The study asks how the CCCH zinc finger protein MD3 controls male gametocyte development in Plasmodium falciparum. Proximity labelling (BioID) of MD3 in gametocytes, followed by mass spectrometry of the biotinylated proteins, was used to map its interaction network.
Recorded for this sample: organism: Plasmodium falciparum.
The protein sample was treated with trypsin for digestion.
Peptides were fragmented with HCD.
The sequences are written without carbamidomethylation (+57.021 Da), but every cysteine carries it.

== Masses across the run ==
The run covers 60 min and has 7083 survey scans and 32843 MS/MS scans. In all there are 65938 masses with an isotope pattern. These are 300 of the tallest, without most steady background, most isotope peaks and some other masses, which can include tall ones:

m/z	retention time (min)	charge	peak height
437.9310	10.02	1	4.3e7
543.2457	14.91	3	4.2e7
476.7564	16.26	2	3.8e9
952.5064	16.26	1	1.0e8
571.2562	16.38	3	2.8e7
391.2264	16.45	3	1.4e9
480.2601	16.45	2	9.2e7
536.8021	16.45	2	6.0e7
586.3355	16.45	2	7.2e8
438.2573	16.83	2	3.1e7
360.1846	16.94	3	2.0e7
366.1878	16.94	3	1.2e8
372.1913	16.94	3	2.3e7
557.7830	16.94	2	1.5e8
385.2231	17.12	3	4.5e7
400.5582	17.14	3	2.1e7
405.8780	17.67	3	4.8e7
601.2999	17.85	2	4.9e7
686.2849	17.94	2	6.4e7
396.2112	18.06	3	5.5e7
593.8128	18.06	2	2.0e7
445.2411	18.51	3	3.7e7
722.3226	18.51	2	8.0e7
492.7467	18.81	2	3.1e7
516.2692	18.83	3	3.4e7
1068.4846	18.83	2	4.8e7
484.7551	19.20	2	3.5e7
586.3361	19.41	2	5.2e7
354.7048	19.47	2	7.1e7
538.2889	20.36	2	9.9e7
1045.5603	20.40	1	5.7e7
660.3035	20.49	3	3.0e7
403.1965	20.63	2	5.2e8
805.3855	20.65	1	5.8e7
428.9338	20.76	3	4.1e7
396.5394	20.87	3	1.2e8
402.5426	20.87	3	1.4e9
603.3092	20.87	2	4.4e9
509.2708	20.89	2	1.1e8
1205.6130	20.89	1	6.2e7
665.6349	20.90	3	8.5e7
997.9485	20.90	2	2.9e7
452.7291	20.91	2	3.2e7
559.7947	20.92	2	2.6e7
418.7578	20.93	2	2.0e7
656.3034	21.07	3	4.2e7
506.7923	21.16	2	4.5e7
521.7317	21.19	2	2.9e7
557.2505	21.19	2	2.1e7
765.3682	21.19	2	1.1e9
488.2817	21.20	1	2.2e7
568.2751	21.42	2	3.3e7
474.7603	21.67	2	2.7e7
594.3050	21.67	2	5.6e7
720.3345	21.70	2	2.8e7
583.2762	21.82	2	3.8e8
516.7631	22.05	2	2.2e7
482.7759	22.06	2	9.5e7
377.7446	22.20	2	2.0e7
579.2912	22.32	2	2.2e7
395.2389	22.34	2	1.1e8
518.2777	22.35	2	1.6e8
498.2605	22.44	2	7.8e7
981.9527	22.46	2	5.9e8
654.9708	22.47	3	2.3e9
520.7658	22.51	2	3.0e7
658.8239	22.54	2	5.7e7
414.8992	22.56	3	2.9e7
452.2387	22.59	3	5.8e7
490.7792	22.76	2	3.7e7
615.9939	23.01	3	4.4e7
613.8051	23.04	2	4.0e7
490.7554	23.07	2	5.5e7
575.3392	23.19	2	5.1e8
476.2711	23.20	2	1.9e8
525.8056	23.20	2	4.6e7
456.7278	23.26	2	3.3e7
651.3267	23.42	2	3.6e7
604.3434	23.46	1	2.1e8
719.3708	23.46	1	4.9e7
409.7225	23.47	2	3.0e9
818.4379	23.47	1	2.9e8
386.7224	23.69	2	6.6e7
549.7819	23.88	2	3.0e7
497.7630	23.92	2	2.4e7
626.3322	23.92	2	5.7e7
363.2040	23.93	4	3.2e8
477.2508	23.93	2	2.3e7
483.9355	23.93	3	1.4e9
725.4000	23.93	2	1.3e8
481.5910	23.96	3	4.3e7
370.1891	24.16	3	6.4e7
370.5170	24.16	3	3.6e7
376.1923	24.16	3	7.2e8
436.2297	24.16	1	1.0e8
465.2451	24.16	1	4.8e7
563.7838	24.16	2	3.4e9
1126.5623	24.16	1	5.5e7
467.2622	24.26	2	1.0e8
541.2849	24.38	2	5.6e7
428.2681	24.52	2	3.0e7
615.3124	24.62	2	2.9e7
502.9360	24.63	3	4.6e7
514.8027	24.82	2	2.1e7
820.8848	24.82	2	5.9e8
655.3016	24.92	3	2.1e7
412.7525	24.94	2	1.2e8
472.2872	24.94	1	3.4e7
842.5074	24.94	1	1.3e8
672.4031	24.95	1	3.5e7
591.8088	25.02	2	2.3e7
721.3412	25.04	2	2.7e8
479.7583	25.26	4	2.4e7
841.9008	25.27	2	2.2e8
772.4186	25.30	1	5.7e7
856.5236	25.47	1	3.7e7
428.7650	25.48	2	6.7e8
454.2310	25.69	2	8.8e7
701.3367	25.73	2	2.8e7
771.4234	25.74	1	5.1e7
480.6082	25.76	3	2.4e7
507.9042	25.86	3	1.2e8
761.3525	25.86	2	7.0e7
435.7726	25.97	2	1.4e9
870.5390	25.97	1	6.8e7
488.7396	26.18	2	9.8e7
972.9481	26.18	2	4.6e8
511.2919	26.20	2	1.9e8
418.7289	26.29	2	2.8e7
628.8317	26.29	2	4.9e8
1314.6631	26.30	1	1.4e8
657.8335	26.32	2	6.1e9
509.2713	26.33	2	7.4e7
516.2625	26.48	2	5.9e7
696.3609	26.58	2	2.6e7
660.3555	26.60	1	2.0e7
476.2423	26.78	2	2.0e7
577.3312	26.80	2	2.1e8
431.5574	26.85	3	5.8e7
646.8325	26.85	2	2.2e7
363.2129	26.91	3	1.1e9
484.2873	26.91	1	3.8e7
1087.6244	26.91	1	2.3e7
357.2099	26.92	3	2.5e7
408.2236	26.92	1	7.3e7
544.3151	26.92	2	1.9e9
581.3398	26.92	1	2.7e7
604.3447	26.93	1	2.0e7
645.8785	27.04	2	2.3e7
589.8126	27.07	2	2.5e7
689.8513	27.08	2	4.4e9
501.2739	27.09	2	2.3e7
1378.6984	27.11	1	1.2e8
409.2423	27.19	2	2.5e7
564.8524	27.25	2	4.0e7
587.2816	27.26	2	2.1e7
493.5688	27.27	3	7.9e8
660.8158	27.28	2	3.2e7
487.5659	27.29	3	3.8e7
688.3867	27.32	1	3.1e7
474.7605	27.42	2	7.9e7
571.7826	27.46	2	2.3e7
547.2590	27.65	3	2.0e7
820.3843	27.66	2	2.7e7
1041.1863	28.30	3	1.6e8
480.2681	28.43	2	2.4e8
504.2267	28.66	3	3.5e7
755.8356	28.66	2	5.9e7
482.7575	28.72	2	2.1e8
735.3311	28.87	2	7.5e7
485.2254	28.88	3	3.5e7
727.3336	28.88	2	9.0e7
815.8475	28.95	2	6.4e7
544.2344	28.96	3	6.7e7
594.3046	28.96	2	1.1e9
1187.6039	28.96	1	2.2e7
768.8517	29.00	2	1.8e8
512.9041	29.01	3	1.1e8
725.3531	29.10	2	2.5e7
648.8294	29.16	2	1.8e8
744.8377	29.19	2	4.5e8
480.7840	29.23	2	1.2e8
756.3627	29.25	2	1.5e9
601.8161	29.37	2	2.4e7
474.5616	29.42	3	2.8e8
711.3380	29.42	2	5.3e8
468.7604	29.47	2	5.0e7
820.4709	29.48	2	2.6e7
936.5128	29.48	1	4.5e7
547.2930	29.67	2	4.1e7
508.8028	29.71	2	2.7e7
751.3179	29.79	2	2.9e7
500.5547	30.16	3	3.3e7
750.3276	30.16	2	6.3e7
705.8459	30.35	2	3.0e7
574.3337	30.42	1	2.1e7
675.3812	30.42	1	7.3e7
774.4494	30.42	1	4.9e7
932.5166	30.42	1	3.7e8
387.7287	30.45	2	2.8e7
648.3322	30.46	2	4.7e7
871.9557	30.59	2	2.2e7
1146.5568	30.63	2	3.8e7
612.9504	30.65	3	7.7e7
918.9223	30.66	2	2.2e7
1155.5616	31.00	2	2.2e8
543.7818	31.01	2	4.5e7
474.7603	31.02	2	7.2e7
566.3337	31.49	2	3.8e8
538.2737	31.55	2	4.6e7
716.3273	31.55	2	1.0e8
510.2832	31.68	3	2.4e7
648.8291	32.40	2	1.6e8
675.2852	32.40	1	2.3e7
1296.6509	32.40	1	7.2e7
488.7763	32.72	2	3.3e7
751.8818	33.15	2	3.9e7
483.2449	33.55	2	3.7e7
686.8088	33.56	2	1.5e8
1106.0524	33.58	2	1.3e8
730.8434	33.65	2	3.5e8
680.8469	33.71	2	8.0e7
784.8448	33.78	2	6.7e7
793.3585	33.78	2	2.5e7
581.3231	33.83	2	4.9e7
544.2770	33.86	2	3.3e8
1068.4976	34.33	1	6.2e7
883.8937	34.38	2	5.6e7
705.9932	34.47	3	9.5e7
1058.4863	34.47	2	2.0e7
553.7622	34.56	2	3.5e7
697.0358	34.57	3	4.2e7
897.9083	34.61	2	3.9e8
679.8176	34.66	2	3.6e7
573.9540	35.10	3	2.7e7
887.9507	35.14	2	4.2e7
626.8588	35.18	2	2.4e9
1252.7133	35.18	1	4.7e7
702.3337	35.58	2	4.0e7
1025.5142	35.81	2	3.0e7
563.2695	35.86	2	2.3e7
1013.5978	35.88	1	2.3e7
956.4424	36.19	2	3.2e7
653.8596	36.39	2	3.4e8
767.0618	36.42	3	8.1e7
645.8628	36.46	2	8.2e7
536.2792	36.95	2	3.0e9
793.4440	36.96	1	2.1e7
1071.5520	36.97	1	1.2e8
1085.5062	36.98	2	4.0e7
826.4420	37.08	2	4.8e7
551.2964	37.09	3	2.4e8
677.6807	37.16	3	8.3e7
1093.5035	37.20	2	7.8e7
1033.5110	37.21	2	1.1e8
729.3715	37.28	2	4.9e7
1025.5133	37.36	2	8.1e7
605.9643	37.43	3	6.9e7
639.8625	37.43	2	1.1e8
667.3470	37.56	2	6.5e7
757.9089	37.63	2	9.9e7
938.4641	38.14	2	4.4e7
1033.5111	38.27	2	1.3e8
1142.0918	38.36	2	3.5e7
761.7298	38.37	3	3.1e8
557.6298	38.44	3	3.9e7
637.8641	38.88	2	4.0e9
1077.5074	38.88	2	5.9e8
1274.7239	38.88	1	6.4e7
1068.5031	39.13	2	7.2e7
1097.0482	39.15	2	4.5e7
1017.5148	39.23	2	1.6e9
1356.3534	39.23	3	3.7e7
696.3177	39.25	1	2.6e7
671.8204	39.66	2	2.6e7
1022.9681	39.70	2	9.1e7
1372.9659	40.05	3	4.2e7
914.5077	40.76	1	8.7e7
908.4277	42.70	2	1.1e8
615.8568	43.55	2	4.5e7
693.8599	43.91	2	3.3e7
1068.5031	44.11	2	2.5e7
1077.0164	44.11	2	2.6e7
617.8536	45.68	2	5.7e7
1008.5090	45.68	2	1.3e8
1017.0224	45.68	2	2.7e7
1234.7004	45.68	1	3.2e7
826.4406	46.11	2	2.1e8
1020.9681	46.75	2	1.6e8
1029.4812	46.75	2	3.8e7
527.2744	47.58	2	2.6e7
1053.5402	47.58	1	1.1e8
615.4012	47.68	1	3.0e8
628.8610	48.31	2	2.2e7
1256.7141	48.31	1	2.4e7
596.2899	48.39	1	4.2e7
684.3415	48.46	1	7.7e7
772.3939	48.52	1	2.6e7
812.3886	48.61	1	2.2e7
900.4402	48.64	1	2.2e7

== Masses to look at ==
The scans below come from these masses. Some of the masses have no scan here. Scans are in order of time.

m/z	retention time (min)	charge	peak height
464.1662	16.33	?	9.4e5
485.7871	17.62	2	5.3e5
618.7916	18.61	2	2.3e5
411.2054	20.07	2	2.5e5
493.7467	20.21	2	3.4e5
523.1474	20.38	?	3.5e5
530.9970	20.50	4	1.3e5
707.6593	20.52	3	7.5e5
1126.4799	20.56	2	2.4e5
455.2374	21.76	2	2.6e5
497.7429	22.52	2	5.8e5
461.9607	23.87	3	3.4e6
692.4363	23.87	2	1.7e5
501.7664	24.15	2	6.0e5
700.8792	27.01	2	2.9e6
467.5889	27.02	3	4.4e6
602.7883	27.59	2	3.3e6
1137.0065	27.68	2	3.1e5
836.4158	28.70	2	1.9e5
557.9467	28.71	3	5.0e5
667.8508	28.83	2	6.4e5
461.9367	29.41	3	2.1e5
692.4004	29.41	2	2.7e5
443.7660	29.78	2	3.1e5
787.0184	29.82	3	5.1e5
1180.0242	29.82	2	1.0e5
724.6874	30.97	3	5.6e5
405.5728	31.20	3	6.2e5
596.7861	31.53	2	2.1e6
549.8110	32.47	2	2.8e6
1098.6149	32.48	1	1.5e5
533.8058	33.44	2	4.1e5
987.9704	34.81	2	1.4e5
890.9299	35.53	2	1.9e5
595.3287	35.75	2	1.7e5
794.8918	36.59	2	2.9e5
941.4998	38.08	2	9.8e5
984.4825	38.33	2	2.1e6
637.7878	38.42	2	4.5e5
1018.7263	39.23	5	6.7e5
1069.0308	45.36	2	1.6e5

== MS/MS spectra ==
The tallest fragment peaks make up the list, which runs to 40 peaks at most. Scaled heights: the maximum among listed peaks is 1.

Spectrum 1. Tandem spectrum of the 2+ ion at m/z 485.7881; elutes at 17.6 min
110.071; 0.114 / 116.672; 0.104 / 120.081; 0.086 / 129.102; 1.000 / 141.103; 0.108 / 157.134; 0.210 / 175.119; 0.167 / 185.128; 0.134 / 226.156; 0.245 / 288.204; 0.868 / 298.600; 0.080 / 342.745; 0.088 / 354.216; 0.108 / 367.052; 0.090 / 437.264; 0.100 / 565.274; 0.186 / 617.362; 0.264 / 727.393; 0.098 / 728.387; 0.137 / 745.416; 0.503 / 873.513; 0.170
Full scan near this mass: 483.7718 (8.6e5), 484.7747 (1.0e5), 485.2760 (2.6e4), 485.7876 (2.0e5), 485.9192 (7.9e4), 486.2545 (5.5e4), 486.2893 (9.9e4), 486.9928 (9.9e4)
Possible peptides:
1. PKQITDIR - 0.99
Interpreted peaks: 175.12 [y1]; 226.16 [b2]; 288.20 [y2]; 354.22 [b3]; 437.26 [y7(2+)]; 617.36 [y5]; 728.39 [y6-NH3]; 745.42 [y6]; 873.51 [y7]

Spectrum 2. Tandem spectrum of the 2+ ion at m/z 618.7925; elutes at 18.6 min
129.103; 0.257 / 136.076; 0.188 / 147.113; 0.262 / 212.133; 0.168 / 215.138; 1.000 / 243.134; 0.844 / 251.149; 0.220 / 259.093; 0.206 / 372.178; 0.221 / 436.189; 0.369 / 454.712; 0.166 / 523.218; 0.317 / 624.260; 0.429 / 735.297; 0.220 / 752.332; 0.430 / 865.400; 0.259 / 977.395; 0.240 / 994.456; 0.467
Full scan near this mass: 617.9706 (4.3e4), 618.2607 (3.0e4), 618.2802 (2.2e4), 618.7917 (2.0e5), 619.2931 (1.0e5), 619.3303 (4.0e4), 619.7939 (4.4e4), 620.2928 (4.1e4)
Possible peptides:
1. IEELQTSCEK - 0.99
Interpreted peaks: 129.10 [y1-H2O]; 147.11 [y1]; 215.14 [a2]; 243.13 [b2]; 259.09 [int. EE]; 372.18 [b3]; 436.19 [y3]; 523.22 [y4]; 624.26 [y5]; 735.30 [y6-NH3]; 752.33 [y6]; 865.40 [y7]; 994.46 [y8]

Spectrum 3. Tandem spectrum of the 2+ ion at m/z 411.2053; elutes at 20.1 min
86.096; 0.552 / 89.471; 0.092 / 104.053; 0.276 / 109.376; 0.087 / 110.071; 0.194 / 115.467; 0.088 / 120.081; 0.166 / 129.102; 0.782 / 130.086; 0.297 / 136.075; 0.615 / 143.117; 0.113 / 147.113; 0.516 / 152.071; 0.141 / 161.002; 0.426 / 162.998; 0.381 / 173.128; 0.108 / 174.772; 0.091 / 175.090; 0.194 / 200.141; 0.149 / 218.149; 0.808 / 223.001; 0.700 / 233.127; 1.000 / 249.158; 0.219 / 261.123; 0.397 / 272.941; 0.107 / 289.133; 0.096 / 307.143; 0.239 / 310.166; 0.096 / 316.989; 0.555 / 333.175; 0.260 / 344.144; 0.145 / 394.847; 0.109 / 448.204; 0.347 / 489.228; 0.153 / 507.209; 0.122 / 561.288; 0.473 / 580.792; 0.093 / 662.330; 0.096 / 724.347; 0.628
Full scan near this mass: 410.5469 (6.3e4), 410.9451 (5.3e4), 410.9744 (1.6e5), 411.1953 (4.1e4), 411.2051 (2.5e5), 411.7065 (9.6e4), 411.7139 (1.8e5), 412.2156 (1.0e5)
Possible peptides:
1. PYIDDAK - 0.99
Interpreted peaks: 86.10 [imm(L/I)]; 129.10 [y1-H2O]; 130.09 [y1-NH3]; 136.08 [imm(Y)]; 147.11 [y1]; 200.14 [y2-H2O]; 218.15 [y2]; 233.13 [a2]; 261.12 [b2]; 333.18 [y3]; 344.14 [int. IDD]; 448.20 [y4]; 489.23 [b4]; 507.21 [int. YIDD]; 561.29 [y5]; 724.35 [y6]

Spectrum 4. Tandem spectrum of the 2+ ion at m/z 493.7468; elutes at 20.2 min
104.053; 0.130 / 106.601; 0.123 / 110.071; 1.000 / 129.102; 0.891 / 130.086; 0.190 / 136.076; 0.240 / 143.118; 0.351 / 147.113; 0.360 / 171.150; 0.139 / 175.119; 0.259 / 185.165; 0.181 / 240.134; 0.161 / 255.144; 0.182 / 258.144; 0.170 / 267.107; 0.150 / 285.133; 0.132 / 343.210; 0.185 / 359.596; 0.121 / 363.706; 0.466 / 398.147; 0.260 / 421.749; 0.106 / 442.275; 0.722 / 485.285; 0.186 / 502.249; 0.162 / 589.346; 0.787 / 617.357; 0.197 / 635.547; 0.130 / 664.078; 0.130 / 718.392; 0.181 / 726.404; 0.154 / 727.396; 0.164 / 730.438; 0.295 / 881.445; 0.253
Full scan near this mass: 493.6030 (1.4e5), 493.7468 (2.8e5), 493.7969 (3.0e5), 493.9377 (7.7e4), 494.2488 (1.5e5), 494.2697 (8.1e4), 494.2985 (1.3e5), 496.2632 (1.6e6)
Possible peptides:
1. MEHFVAPR - 0.98
Interpreted peaks: 104.05 [imm(M)]; 110.07 [imm(H)]; 175.12 [y1]; 255.14 [y2-NH3]; 267.11 [int. EH]; 285.13 [int. HF]; 343.21 [y3]; 363.71 [y6(2+)]; 398.15 [b3]; 442.28 [y4]; 589.35 [y5]; 726.40 [y6]

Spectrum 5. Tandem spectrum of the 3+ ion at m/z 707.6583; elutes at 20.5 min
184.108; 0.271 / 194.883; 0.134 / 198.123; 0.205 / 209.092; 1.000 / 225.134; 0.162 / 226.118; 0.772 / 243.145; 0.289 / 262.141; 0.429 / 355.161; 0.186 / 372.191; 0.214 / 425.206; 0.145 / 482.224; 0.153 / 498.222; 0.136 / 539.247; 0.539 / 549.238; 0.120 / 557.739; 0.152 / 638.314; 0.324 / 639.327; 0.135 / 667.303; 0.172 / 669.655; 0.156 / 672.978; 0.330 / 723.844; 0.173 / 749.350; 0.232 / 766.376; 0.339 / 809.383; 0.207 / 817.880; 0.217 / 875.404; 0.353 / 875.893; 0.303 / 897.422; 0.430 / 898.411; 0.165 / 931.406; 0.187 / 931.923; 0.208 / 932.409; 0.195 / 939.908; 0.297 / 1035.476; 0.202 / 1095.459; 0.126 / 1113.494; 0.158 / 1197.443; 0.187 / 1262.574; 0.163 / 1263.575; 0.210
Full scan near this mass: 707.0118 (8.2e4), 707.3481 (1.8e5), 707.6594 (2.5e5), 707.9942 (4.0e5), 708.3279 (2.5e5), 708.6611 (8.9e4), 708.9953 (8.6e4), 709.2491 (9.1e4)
Possible peptides:
1. NKEDSTALNNHMQVGGYDK - 0.99
Interpreted peaks: 225.13 [b2-H2O]; 226.12 [b2-NH3]; 243.15 [b2]; 262.14 [y2]; 355.16 [b3-NH3]; 372.19 [b3]; 425.21 [y3]; 482.22 [y4]; 539.25 [y5]; 638.31 [y6]; 723.84 [y13(2+)]; 749.35 [y7-NH3]; 766.38 [y7]; 809.38 [y15-NH3(2+)]; 817.88 [y15(2+)]; 875.40 [y16(2+)]; 897.42 [y8]; 931.41 [y17-NH3(2+)]; 939.91 [y17(2+)]; 1262.57 [y11]; 1263.58 [y11 iso1]

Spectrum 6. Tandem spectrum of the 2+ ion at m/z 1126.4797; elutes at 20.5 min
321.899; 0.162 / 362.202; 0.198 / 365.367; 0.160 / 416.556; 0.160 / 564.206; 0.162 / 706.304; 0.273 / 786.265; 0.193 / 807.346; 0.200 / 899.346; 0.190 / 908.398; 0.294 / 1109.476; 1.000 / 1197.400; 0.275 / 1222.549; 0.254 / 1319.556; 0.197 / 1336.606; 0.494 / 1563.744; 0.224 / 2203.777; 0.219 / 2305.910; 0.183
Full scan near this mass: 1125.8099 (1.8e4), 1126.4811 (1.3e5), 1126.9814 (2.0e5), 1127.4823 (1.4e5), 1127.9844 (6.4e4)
Possible peptides:
1. EDDNNTNLNISNTTNDDNTK - 0.90
Interpreted peaks: 362.20 [y3]; 706.30 [y6]; 786.27 [b7-NH3]; 807.35 [y7]; 899.35 [b8-NH3]; 908.40 [y8]; 1109.48 [y10]; 1222.55 [y11]; 1319.56 [y12-NH3]; 1336.61 [y12]; 1563.74 [y14]

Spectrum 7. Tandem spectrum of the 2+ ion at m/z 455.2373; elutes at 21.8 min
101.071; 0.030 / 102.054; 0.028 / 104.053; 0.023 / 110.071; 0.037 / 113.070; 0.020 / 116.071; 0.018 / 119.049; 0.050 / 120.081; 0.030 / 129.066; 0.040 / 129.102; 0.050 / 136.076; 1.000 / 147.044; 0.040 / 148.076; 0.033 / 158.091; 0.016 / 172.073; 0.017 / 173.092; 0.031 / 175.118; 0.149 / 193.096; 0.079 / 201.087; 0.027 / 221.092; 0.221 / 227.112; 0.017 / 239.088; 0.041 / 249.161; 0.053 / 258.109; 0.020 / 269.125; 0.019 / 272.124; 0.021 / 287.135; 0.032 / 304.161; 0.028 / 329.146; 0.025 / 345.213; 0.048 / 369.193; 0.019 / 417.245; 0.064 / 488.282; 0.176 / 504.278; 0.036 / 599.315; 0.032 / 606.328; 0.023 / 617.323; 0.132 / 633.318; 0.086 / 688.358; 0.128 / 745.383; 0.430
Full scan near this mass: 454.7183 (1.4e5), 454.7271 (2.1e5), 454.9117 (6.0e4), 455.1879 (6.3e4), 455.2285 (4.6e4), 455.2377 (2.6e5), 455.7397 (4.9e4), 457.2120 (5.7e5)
Possible peptides:
1. YIESLER - 0.95
Interpreted peaks: 102.05 [imm(E)]; 136.08 [imm(Y)]; 158.09 [y1-NH3]; 175.12 [y1]; 249.16 [a2]; 287.14 [y2-NH3]; 304.16 [y2]; 417.25 [y3]; 504.28 [y4]; 633.32 [y5]

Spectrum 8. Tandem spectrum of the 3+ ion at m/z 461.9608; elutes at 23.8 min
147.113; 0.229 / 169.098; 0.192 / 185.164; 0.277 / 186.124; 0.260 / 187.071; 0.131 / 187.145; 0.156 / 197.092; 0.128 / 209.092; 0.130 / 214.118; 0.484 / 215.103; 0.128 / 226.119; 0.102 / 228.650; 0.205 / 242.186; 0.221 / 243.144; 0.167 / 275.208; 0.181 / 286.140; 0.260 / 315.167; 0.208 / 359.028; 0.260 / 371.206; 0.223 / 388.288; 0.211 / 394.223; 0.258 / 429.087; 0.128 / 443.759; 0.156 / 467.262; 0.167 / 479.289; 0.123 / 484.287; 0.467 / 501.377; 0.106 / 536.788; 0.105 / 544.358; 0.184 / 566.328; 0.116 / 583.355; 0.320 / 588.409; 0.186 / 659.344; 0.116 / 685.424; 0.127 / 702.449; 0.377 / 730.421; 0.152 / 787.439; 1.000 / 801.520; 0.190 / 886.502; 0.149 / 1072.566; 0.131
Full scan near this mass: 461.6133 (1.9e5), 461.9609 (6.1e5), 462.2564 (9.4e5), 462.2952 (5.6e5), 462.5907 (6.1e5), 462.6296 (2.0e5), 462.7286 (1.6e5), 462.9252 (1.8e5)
Possible peptides:
1. NKQIVVNSILKK - 0.99
Interpreted peaks: 147.11 [y1]; 226.12 [b2-NH3]; 243.14 [b2]; 275.21 [y2]; 315.17 [int. NSI]; 371.21 [b3]; 388.29 [y3]; 467.26 [b4-NH3]; 484.29 [b4]; 501.38 [y4]; 566.33 [b5-NH3]; 583.36 [b5]; 588.41 [y5]; 685.42 [y6-NH3]; 702.45 [y6]; 801.52 [y7]

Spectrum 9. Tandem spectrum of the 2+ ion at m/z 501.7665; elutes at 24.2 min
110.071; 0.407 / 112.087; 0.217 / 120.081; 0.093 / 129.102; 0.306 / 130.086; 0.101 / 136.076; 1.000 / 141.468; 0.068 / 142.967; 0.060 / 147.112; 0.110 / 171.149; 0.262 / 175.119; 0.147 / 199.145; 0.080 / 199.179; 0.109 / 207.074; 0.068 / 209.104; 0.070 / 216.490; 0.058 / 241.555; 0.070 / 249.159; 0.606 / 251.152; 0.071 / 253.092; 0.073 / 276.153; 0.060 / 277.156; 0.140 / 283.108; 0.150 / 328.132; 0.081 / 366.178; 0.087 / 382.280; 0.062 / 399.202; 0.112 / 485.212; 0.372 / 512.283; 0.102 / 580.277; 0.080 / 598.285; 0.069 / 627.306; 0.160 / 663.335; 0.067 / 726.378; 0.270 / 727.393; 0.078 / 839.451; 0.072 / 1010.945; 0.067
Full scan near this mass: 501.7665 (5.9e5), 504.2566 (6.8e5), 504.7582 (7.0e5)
Possible peptides:
1. YLVDLHDK - 0.99
Interpreted peaks: 110.07 [imm(H)]; 129.10 [y1-H2O]; 130.09 [y1-NH3]; 136.08 [imm(Y)]; 147.11 [y1]; 249.16 [a2]; 251.15 [int. LH]; 253.09 [int. HD]; 277.16 [b2]; 366.18 [int. DLH]; 399.20 [y3]; 512.28 [y4]; 627.31 [y5]; 726.38 [y6]; 839.45 [y7]

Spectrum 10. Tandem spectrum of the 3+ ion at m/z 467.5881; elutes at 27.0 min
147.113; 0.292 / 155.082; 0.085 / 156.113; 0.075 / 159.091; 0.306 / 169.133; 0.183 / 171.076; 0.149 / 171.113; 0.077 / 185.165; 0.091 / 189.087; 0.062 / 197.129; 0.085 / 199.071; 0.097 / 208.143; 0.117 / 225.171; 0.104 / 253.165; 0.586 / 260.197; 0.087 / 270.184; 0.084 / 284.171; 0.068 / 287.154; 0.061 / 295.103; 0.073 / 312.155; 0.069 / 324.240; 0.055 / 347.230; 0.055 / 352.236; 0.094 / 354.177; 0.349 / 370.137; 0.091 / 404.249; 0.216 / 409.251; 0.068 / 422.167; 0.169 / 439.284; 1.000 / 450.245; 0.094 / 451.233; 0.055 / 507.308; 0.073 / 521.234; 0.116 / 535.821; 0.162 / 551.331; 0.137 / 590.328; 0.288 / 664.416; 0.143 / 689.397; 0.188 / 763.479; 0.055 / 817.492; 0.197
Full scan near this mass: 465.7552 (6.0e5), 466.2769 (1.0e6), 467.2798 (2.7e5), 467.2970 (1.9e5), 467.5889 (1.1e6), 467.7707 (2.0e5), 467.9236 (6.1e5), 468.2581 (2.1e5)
Possible peptides:
1. ESNGPVKVWGSIK - 0.99
Interpreted peaks: 147.11 [y1]; 159.09 [imm(W)]; 189.09 [a2]; 199.07 [b2-H2O]; 260.20 [y2]; 287.15 [y5-NH3(2+)]; 347.23 [y3]; 370.14 [b4-H2O]; 404.25 [y4]; 409.25 [y7(2+)]; 507.31 [y9(2+)]; 535.82 [y10(2+)]; 590.33 [y5]; 689.40 [y6]; 817.49 [y7]

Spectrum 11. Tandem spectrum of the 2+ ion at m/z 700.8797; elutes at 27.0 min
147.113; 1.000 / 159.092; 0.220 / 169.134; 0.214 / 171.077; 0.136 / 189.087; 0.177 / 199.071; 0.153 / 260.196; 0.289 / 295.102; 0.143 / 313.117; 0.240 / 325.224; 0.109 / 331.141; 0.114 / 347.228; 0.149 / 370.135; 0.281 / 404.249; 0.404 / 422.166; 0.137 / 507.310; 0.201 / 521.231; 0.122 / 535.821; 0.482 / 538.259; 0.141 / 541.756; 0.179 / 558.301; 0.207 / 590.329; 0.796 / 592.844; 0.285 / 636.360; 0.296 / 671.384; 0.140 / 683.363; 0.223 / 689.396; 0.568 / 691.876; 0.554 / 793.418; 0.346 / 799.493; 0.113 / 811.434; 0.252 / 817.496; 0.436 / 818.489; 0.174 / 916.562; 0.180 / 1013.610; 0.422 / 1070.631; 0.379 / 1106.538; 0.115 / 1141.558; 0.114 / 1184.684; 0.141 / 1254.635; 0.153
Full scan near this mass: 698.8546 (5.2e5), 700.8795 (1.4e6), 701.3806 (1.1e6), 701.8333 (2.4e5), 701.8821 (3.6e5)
Same neutral mass as scan 10, at another charge and at about the same time. Recurring here: that scan's y2, y3, y4, y5, y6, y7, y9(2+) and y10(2+).
Possible peptides:
1. ESNGPVKVWGSIK - 0.99
Interpreted peaks: 147.11 [y1]; 159.09 [imm(W)]; 189.09 [a2]; 199.07 [b2-H2O]; 260.20 [y2]; 313.12 [b3-H2O]; 325.22 [int. PVK]; 331.14 [int. WGS]; 347.23 [y3]; 370.14 [b4-H2O]; 404.25 [y4]; 507.31 [y9(2+)]; 535.82 [y10(2+)]; 590.33 [y5]; 592.84 [y11(2+)]; 636.36 [y12(2+)]; 671.38 [y6-H2O]; 689.40 [y6]; 691.88 [precursor-H2O(2+)]; 793.42 [b8-H2O]; 799.49 [y7-H2O]; 811.43 [b8]; 817.50 [y7]; 916.56 [y8]; 1013.61 [y9]; 1070.63 [y10]; 1141.56 [b11]; 1184.68 [y11]; 1254.64 [b12]

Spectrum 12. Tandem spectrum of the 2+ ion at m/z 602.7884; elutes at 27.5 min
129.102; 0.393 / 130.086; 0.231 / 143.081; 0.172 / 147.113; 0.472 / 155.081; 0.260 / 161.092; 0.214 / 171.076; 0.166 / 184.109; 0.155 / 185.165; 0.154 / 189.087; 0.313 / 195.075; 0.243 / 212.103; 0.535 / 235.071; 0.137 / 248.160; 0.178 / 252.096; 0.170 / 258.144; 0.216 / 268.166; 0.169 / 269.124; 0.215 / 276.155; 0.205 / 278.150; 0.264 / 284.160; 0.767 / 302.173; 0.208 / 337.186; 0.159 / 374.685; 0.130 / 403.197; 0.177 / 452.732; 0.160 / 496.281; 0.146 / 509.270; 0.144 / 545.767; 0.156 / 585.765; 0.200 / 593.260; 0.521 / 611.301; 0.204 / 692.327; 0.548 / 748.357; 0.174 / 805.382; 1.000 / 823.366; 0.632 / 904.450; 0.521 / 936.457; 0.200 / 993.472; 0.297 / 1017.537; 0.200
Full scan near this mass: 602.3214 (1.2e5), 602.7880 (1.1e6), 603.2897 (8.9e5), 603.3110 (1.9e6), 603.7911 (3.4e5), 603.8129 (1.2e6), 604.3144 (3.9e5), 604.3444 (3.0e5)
Possible peptides:
1. NPGIMVGMEEK - 0.99
Interpreted peaks: 129.10 [y1-H2O]; 130.09 [y1-NH3]; 147.11 [y1]; 155.08 [int. PG]; 184.11 [a2]; 195.08 [b2-NH3]; 212.10 [b2]; 252.10 [b3-NH3]; 258.14 [y2-H2O]; 268.17 [int. PGI]; 269.12 [b3]; 276.16 [y2]; 545.77 [y10(2+)]; 593.26 [y5]; 692.33 [y6]; 823.37 [y7]; 936.46 [y8]; 993.47 [y9]
Apparently also in the isolation window: STLVGHDTFTK, charge 2, m/z 603.31; its peaks: 189.09 [b2]; 248.16 [y2]; 611.30 [y5]; 748.36 [y6]; 805.38 [y7]; 904.45 [y8]; 1017.54 [y9]

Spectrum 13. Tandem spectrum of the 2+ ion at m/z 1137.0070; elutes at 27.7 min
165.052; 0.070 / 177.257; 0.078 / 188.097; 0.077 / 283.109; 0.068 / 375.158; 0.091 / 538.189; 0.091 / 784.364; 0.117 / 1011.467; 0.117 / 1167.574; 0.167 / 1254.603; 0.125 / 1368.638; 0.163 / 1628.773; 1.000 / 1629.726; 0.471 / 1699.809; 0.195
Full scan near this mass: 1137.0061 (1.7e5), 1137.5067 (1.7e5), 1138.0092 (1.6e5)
Possible peptides:
1. EDNNTAPYNSGVNLSSSSNFR - 0.90
Interpreted peaks: 784.36 [y7]; 1011.47 [y9]; 1167.57 [y11]; 1254.60 [y12]; 1368.64 [y13]; 1628.77 [y15]; 1699.81 [y16]

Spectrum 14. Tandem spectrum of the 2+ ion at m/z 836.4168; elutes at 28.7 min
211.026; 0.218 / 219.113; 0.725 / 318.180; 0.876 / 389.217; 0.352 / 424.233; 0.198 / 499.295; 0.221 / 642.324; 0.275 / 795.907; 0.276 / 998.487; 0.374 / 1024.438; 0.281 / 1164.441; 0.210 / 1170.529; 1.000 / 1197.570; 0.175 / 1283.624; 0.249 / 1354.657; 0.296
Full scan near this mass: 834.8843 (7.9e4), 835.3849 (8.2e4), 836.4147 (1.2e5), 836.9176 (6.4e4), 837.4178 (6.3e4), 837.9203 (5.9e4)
Possible peptides:
1. AFVAIGDGNGHCGLGVK - 0.90
Interpreted peaks: 219.11 [b2]; 318.18 [b3]; 389.22 [b4]; 642.32 [y13(2+)]; 998.49 [y10]; 1170.53 [y12]; 1283.62 [y13]; 1354.66 [y14]

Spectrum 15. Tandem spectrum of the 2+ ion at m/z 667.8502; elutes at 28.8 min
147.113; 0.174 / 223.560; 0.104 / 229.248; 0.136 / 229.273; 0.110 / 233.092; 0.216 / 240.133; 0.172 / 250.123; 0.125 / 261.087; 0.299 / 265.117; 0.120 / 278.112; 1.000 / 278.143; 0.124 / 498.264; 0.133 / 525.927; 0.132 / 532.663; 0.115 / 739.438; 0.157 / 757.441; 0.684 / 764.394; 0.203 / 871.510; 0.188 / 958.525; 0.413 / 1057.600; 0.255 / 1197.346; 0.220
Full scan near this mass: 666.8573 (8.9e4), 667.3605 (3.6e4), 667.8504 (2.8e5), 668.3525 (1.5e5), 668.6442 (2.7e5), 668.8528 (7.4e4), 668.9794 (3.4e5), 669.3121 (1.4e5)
Possible peptides:
1. YNVSNPTGELIK - 0.90
Interpreted peaks: 147.11 [y1]; 250.12 [a2]; 261.09 [b2-NH3]; 278.11 [b2]; 739.44 [y7-H2O]; 757.44 [y7]; 958.53 [y9]; 1057.60 [y10]

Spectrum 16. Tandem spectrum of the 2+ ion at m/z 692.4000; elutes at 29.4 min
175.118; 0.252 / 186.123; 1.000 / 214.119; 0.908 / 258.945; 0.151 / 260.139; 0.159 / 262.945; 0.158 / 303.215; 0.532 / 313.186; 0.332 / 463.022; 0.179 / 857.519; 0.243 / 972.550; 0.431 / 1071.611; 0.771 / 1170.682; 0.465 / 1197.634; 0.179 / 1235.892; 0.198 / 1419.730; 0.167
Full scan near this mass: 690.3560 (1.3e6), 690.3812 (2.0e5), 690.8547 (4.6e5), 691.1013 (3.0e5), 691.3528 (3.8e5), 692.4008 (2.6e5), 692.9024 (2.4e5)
Possible peptides:
1. NVVVDNLIVDKR - 0.99
Interpreted peaks: 175.12 [y1]; 186.12 [a2]; 214.12 [b2]; 303.22 [y2]; 313.19 [b3]; 857.52 [y7]; 972.55 [y8]; 1071.61 [y9]; 1170.68 [y10]

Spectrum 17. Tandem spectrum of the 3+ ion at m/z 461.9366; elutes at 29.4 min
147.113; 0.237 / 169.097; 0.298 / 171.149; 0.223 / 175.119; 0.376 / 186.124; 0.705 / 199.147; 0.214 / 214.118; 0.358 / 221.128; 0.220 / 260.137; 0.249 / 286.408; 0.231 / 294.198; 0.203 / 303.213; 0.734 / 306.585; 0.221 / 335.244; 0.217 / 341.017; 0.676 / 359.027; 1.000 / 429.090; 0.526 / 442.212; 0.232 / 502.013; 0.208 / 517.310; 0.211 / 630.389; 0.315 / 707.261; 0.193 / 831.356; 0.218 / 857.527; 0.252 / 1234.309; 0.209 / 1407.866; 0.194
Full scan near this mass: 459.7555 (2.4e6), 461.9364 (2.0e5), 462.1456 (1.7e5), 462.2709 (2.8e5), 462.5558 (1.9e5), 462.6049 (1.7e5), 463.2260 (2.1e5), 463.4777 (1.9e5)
The same neutral mass as scan 16, at another charge and at about the same time. Recurring here: scan 16's b2, y1, y2 and y7.
Possible peptides:
1. NVVVDNLIVDKR - 0.99
Interpreted peaks: 175.12 [y1]; 186.12 [a2]; 214.12 [b2]; 303.21 [y2]; 517.31 [y4]; 630.39 [y5]; 857.53 [y7]

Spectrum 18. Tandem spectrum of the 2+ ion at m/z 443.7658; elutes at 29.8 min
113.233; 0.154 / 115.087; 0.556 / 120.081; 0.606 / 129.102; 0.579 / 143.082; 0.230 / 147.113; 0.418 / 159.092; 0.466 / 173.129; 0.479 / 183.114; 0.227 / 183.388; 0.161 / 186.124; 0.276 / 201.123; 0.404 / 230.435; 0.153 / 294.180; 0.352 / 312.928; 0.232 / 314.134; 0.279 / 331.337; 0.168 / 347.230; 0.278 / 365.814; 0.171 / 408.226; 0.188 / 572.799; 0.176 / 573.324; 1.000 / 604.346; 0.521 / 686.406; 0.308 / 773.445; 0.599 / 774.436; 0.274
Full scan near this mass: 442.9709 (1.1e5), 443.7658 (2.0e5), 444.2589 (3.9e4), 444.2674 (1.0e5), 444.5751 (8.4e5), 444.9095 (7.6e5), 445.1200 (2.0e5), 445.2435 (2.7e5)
Possible peptides:
1. ISLPESLK - 0.90
Interpreted peaks: 129.10 [y1-H2O]; 147.11 [y1]; 173.13 [a2]; 183.11 [b2-H2O]; 201.12 [b2]; 314.13 [int. PES]; 347.23 [y3]; 573.32 [y5]; 686.41 [y6]; 773.45 [y7]

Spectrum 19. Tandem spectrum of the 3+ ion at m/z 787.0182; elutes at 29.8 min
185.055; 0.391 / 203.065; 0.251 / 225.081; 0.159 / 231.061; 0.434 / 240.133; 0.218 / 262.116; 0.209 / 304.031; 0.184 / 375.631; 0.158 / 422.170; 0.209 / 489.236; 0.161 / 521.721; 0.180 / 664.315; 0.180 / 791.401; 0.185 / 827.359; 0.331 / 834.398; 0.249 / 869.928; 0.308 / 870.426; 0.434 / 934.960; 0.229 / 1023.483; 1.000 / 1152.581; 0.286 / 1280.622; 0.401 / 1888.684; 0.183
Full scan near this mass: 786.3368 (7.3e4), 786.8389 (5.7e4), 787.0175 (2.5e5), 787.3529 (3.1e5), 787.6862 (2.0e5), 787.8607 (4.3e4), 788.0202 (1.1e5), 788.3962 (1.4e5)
Possible peptides:
1. DDFNEASNSVEKPVYELCDK - 0.90
Interpreted peaks: 203.07 [a2]; 231.06 [b2]; 262.12 [int. FN]; 422.17 [y3]; 489.24 [int. PVYE]; 827.36 [y6]; 834.40 [y14(2+)]; 869.93 [y15(2+)]; 870.43 [y15(2+) iso1]; 1023.48 [y8]; 1280.62 [y10]

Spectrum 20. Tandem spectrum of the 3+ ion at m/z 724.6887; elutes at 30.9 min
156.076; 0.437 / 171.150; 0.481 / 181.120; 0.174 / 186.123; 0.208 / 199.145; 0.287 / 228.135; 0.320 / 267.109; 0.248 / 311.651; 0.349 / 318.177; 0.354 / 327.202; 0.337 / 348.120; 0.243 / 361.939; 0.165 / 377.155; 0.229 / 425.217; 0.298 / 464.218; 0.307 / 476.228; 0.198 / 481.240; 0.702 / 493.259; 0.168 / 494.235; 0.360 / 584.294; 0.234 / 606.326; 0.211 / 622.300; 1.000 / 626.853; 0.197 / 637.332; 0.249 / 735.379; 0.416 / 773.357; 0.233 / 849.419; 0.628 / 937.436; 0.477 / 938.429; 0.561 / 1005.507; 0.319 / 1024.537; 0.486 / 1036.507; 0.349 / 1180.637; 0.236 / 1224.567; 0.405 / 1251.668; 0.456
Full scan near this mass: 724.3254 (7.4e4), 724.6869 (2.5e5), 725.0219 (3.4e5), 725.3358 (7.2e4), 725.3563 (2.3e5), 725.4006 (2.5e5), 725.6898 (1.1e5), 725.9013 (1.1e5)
Possible peptides:
1. EHGAVQINVGMVDANGVYNGK - 0.99
Interpreted peaks: 186.12 [y2-H2O]; 228.14 [int. VQ]; 267.11 [b2]; 311.65 [b6(2+)]; 318.18 [y3]; 327.20 [int. INV]; 377.16 [b4-H2O]; 425.22 [b8(2+)]; 464.22 [y4-NH3]; 476.23 [b5-H2O]; 481.24 [y4]; 494.24 [b5]; 622.30 [b6]; 637.33 [y6]; 735.38 [b7]; 849.42 [b8]; 937.44 [y9]; 1005.51 [b10]; 1036.51 [y10]; 1224.57 [y12]

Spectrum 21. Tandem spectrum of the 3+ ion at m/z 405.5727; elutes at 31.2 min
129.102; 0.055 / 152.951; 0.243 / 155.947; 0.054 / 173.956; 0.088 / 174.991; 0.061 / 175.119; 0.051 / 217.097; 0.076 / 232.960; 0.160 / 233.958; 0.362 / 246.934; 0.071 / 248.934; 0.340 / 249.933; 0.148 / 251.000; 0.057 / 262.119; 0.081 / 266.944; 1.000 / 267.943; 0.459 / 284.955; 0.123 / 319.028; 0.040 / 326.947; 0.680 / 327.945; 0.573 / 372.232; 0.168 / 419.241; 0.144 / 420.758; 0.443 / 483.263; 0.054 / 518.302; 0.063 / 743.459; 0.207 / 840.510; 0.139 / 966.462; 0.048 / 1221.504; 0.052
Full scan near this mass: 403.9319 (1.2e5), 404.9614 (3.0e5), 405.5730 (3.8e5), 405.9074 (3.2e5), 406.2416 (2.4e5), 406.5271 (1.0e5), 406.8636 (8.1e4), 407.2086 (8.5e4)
Possible peptides:
1. IFNPPKVPFR - 0.99
Interpreted peaks: 175.12 [y1]; 372.23 [y6(2+)]; 419.24 [y3]; 420.76 [y7(2+)]; 743.46 [y6]; 840.51 [y7]

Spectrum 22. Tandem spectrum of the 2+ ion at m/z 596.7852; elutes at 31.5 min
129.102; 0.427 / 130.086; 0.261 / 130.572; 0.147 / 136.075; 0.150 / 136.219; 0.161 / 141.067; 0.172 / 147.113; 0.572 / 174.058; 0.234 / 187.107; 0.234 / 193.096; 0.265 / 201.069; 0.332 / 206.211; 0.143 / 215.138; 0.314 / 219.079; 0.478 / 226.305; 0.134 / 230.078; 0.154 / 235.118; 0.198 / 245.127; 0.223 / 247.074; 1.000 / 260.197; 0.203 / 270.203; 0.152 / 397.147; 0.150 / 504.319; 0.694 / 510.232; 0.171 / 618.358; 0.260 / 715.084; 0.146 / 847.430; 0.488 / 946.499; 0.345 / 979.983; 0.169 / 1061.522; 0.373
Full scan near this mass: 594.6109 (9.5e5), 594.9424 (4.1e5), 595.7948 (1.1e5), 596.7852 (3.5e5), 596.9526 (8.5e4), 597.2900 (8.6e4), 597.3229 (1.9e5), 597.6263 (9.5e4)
Possible peptides:
1. MDVNDNPFIK - 0.99
Interpreted peaks: 129.10 [y1-H2O]; 130.09 [y1-NH3]; 147.11 [y1]; 219.08 [a2]; 230.08 [int. ND]; 245.13 [int. PF]; 247.07 [b2]; 260.20 [y2]; 504.32 [y4]; 618.36 [y5]; 847.43 [y7]; 946.50 [y8]; 1061.52 [y9]

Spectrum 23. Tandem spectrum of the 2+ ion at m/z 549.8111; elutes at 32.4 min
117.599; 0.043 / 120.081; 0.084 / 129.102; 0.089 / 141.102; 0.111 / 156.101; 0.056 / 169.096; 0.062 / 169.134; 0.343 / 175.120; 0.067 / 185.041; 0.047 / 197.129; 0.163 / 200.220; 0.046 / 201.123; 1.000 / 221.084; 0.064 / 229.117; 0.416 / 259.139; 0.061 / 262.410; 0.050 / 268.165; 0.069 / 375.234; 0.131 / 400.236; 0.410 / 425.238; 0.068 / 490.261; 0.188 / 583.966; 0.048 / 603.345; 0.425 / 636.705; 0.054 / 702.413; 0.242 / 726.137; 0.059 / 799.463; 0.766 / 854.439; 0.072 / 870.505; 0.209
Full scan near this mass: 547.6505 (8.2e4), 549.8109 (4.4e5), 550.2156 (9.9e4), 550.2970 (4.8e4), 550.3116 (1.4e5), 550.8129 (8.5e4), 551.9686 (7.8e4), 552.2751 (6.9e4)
Possible peptides:
1. DIAPVIDVTR - 0.99
Interpreted peaks: 141.10 [int. AP-CO]; 169.10 [int. AP]; 169.13 [int. PV-CO]; 175.12 [y1]; 197.13 [int. PV]; 201.12 [a2]; 229.12 [b2]; 259.14 [y2-NH3]; 268.17 [int. APV]; 375.23 [y3]; 400.24 [y7(2+)]; 425.24 [int. PVID]; 490.26 [y4]; 603.35 [y5]; 702.41 [y6]; 799.46 [y7]; 870.51 [y8]

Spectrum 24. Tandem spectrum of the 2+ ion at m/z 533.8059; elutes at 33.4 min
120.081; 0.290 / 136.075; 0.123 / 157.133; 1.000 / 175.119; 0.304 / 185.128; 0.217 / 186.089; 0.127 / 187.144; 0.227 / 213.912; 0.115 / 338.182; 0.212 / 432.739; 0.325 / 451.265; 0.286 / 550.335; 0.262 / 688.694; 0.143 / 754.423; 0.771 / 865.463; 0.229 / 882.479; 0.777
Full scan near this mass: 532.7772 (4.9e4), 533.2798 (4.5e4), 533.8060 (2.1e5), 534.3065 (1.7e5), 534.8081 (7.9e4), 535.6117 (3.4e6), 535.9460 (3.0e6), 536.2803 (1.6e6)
Possible peptides:
1. AIQGFVIYR - 0.99
Interpreted peaks: 120.08 [imm(F)]; 136.08 [imm(Y)]; 157.13 [a2]; 175.12 [y1]; 185.13 [b2]; 186.09 [int. QG]; 338.18 [y2]; 451.27 [y3]; 550.34 [y4]; 754.42 [y6]; 865.46 [y7-NH3]; 882.48 [y7]

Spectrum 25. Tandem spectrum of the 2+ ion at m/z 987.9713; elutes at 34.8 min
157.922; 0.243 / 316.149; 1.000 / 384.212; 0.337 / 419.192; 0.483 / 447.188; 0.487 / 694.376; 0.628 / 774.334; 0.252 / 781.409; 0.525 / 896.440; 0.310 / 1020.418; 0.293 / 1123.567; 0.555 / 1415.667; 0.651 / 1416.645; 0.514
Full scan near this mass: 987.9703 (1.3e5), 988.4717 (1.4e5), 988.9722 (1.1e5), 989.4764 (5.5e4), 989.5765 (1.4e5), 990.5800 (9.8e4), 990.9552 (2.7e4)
Possible peptides:
1. LSDMIYEVQDSPSLYSK - 0.90
Interpreted peaks: 316.15 [b3]; 419.19 [a4]; 447.19 [b4]; 694.38 [y6]; 781.41 [y7]; 896.44 [y8]; 1123.57 [y10]; 1415.67 [y12]

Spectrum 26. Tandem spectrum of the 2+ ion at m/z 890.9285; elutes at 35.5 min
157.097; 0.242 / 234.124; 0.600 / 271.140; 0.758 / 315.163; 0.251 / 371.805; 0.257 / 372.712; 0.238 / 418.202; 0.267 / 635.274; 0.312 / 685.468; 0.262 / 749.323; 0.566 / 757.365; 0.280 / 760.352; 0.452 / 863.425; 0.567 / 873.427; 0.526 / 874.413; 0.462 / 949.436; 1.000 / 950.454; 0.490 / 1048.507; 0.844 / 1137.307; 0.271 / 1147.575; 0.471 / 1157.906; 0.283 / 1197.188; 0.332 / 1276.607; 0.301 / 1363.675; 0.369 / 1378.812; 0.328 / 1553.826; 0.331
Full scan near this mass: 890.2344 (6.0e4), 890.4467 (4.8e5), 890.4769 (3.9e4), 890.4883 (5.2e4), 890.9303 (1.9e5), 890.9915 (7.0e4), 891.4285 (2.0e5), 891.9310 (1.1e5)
Possible peptides:
1. GVNFSEVVSLNNNEMK - 0.99
Interpreted peaks: 157.10 [b2]; 271.14 [b3]; 315.16 [int. SLN]; 418.20 [b4]; 635.27 [y5]; 749.32 [y6]; 949.44 [y8]; 1048.51 [y9]; 1147.58 [y10]; 1276.61 [y11]

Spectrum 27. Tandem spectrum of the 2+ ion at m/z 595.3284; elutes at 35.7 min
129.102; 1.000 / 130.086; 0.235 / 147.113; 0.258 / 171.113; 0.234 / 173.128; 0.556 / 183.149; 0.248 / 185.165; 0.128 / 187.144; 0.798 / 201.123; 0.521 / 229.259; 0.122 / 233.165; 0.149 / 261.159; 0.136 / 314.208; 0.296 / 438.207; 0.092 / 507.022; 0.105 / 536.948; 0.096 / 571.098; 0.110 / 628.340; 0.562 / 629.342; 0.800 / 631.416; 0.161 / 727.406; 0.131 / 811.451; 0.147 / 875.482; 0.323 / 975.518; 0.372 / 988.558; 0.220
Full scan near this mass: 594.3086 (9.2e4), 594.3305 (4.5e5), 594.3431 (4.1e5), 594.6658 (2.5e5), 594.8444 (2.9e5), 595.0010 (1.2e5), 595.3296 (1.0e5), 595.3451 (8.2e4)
Possible peptides: not identified

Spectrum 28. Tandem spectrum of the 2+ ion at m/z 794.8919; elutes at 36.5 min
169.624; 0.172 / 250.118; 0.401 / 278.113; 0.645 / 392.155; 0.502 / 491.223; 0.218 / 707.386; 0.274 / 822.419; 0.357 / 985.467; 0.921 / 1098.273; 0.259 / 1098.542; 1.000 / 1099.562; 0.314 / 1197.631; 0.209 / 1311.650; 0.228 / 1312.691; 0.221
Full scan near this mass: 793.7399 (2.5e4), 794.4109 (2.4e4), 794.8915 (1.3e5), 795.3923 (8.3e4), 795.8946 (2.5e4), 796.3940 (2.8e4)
Possible peptides:
1. NYNVLYDNSFALR - 0.99
Interpreted peaks: 250.12 [a2]; 278.11 [b2]; 392.16 [b3]; 491.22 [b4]; 707.39 [y6]; 822.42 [y7]; 985.47 [y8]; 1098.54 [y9]; 1197.63 [y10]; 1311.65 [y11]

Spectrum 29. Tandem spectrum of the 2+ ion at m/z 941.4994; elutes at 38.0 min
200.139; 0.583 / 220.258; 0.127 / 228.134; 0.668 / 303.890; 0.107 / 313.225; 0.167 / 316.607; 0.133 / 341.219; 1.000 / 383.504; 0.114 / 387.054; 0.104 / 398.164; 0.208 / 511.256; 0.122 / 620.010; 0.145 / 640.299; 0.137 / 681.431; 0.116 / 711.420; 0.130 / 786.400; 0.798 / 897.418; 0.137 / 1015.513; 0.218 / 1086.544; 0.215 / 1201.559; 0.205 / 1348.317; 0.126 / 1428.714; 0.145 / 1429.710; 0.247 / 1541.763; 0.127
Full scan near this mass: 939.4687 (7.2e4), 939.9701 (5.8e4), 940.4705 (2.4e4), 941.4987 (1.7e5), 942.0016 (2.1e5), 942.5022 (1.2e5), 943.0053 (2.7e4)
Possible peptides:
1. NLLINLDATQPANDLEK - 0.90
Interpreted peaks: 200.14 [a2]; 228.13 [b2]; 313.23 [a3]; 341.22 [b3]; 640.30 [int. PANDLE]; 681.43 [b6]; 786.40 [y7]; 1015.51 [y9]; 1086.54 [y10]; 1201.56 [y11]; 1428.71 [y13]; 1429.71 [y13 iso1]; 1541.76 [y14]

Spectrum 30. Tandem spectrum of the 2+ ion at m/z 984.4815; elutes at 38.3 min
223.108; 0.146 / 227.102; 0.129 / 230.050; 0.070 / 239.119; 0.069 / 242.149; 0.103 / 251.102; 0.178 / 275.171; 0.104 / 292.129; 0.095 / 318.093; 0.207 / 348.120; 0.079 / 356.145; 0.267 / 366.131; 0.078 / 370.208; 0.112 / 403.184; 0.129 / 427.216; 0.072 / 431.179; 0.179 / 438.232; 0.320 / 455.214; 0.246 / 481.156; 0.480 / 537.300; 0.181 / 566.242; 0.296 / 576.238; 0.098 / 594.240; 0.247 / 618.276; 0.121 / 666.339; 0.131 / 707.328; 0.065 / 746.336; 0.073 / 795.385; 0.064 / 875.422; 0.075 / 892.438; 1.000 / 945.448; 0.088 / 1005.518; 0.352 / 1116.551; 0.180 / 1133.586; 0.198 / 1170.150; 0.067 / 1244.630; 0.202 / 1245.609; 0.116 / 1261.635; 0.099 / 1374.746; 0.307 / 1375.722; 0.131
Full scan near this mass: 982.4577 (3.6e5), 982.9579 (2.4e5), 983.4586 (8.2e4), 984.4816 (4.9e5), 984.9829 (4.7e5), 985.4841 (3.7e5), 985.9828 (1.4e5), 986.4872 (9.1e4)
Possible peptides:
1. YSDDILQQLPEEVYQK - 0.99
Interpreted peaks: 223.11 [a2]; 227.10 [int. PE]; 242.15 [int. LQ]; 251.10 [b2]; 275.17 [y2]; 292.13 [int. YQ]; 318.09 [int. SDD]; 348.12 [b3-H2O]; 356.15 [int. PEE]; 366.13 [b3]; 370.21 [int. LQQ]; 431.18 [int. SDDI]; 438.23 [y3]; 455.21 [int. PEEV]; 481.16 [b4]; 537.30 [y4]; 566.24 [a5]; 576.24 [b5-H2O]; 594.24 [b5]; 618.28 [int. PEEVY]; 666.34 [y5]; 707.33 [b6]; 746.34 [int. PEEVYQ]; 795.39 [y6]; 875.42 [y7-NH3]; 892.44 [y7]; 945.45 [b8-H2O]; 1005.52 [y8]; 1116.55 [y9-NH3]; 1133.59 [y9]; 1244.63 [y10-NH3]; 1261.64 [y10]; 1374.75 [y11]

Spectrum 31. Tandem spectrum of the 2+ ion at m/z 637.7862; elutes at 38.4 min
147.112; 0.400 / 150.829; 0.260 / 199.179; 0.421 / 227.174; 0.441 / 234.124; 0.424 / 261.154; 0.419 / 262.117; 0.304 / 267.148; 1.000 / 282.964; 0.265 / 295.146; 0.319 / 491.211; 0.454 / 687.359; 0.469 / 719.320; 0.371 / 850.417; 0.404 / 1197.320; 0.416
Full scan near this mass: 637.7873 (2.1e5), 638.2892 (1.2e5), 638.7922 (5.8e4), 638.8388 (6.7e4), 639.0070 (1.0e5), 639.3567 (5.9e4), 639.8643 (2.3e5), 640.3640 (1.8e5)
Possible peptides:
1. FFNFLDDDNK - 0.99
Interpreted peaks: 147.11 [y1]; 234.12 [int. FN-CO]; 261.15 [y2]; 262.12 [int. FN]; 267.15 [a2]; 295.15 [b2]; 491.21 [y4]; 719.32 [y6]

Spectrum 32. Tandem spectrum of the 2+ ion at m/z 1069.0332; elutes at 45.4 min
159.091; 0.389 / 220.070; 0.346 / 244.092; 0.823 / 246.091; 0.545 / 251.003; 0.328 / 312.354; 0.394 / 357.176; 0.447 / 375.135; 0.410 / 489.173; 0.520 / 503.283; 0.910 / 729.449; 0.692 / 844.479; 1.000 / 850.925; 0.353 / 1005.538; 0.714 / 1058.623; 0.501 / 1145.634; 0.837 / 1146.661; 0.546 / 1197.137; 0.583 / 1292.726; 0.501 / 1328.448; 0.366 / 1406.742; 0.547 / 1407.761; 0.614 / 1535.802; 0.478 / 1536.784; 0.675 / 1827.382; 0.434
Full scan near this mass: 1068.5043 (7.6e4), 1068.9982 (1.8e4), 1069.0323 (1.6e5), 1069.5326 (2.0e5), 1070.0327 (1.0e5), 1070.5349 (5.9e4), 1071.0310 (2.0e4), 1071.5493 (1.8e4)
Possible peptides:
1. MNENLENFSTIDLLNELK - 0.90
Interpreted peaks: 244.09 [int. NE]; 246.09 [b2]; 357.18 [int. ENL]; 375.14 [b3]; 489.17 [b4]; 503.28 [y4]; 729.45 [y6]; 844.48 [y7]; 1058.62 [y9]; 1145.63 [y10]; 1292.73 [y11]; 1406.74 [y12]; 1535.80 [y13]

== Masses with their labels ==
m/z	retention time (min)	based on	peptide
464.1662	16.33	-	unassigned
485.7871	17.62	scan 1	PKQITDIR
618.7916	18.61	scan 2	IEELQTSCEK
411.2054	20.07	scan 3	PYIDDAK
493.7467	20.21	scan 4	MEHFVAPR
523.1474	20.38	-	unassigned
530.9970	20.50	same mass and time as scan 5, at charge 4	NKEDSTALNNHMQVGGYDK
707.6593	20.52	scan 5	NKEDSTALNNHMQVGGYDK
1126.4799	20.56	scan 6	EDDNNTNLNISNTTNDDNTK
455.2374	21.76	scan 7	YIESLER
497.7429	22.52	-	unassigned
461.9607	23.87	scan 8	NKQIVVNSILKK
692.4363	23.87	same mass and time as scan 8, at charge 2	NKQIVVNSILKK
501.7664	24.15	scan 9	YLVDLHDK
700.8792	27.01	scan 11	ESNGPVKVWGSIK
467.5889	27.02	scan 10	ESNGPVKVWGSIK
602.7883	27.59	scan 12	NPGIMVGMEEK
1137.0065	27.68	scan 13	EDNNTAPYNSGVNLSSSSNFR
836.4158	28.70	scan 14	AFVAIGDGNGHCGLGVK
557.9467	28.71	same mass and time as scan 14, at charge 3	AFVAIGDGNGHCGLGVK
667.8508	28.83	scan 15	YNVSNPTGELIK
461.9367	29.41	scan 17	NVVVDNLIVDKR
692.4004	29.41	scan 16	NVVVDNLIVDKR
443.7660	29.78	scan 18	ISLPESLK
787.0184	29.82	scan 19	DDFNEASNSVEKPVYELCDK
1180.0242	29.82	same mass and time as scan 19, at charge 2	DDFNEASNSVEKPVYELCDK
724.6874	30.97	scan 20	EHGAVQINVGMVDANGVYNGK
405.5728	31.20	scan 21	IFNPPKVPFR
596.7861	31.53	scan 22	MDVNDNPFIK
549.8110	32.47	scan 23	DIAPVIDVTR
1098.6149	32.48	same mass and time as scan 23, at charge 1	DIAPVIDVTR
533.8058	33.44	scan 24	AIQGFVIYR
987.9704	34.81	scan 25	LSDMIYEVQDSPSLYSK
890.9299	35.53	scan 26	GVNFSEVVSLNNNEMK
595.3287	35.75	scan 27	unassigned
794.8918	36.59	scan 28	NYNVLYDNSFALR
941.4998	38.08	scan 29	NLLINLDATQPANDLEK
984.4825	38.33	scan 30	YSDDILQQLPEEVYQK
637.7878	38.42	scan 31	FFNFLDDDNK
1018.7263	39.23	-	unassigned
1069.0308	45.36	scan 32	MNENLENFSTIDLLNELK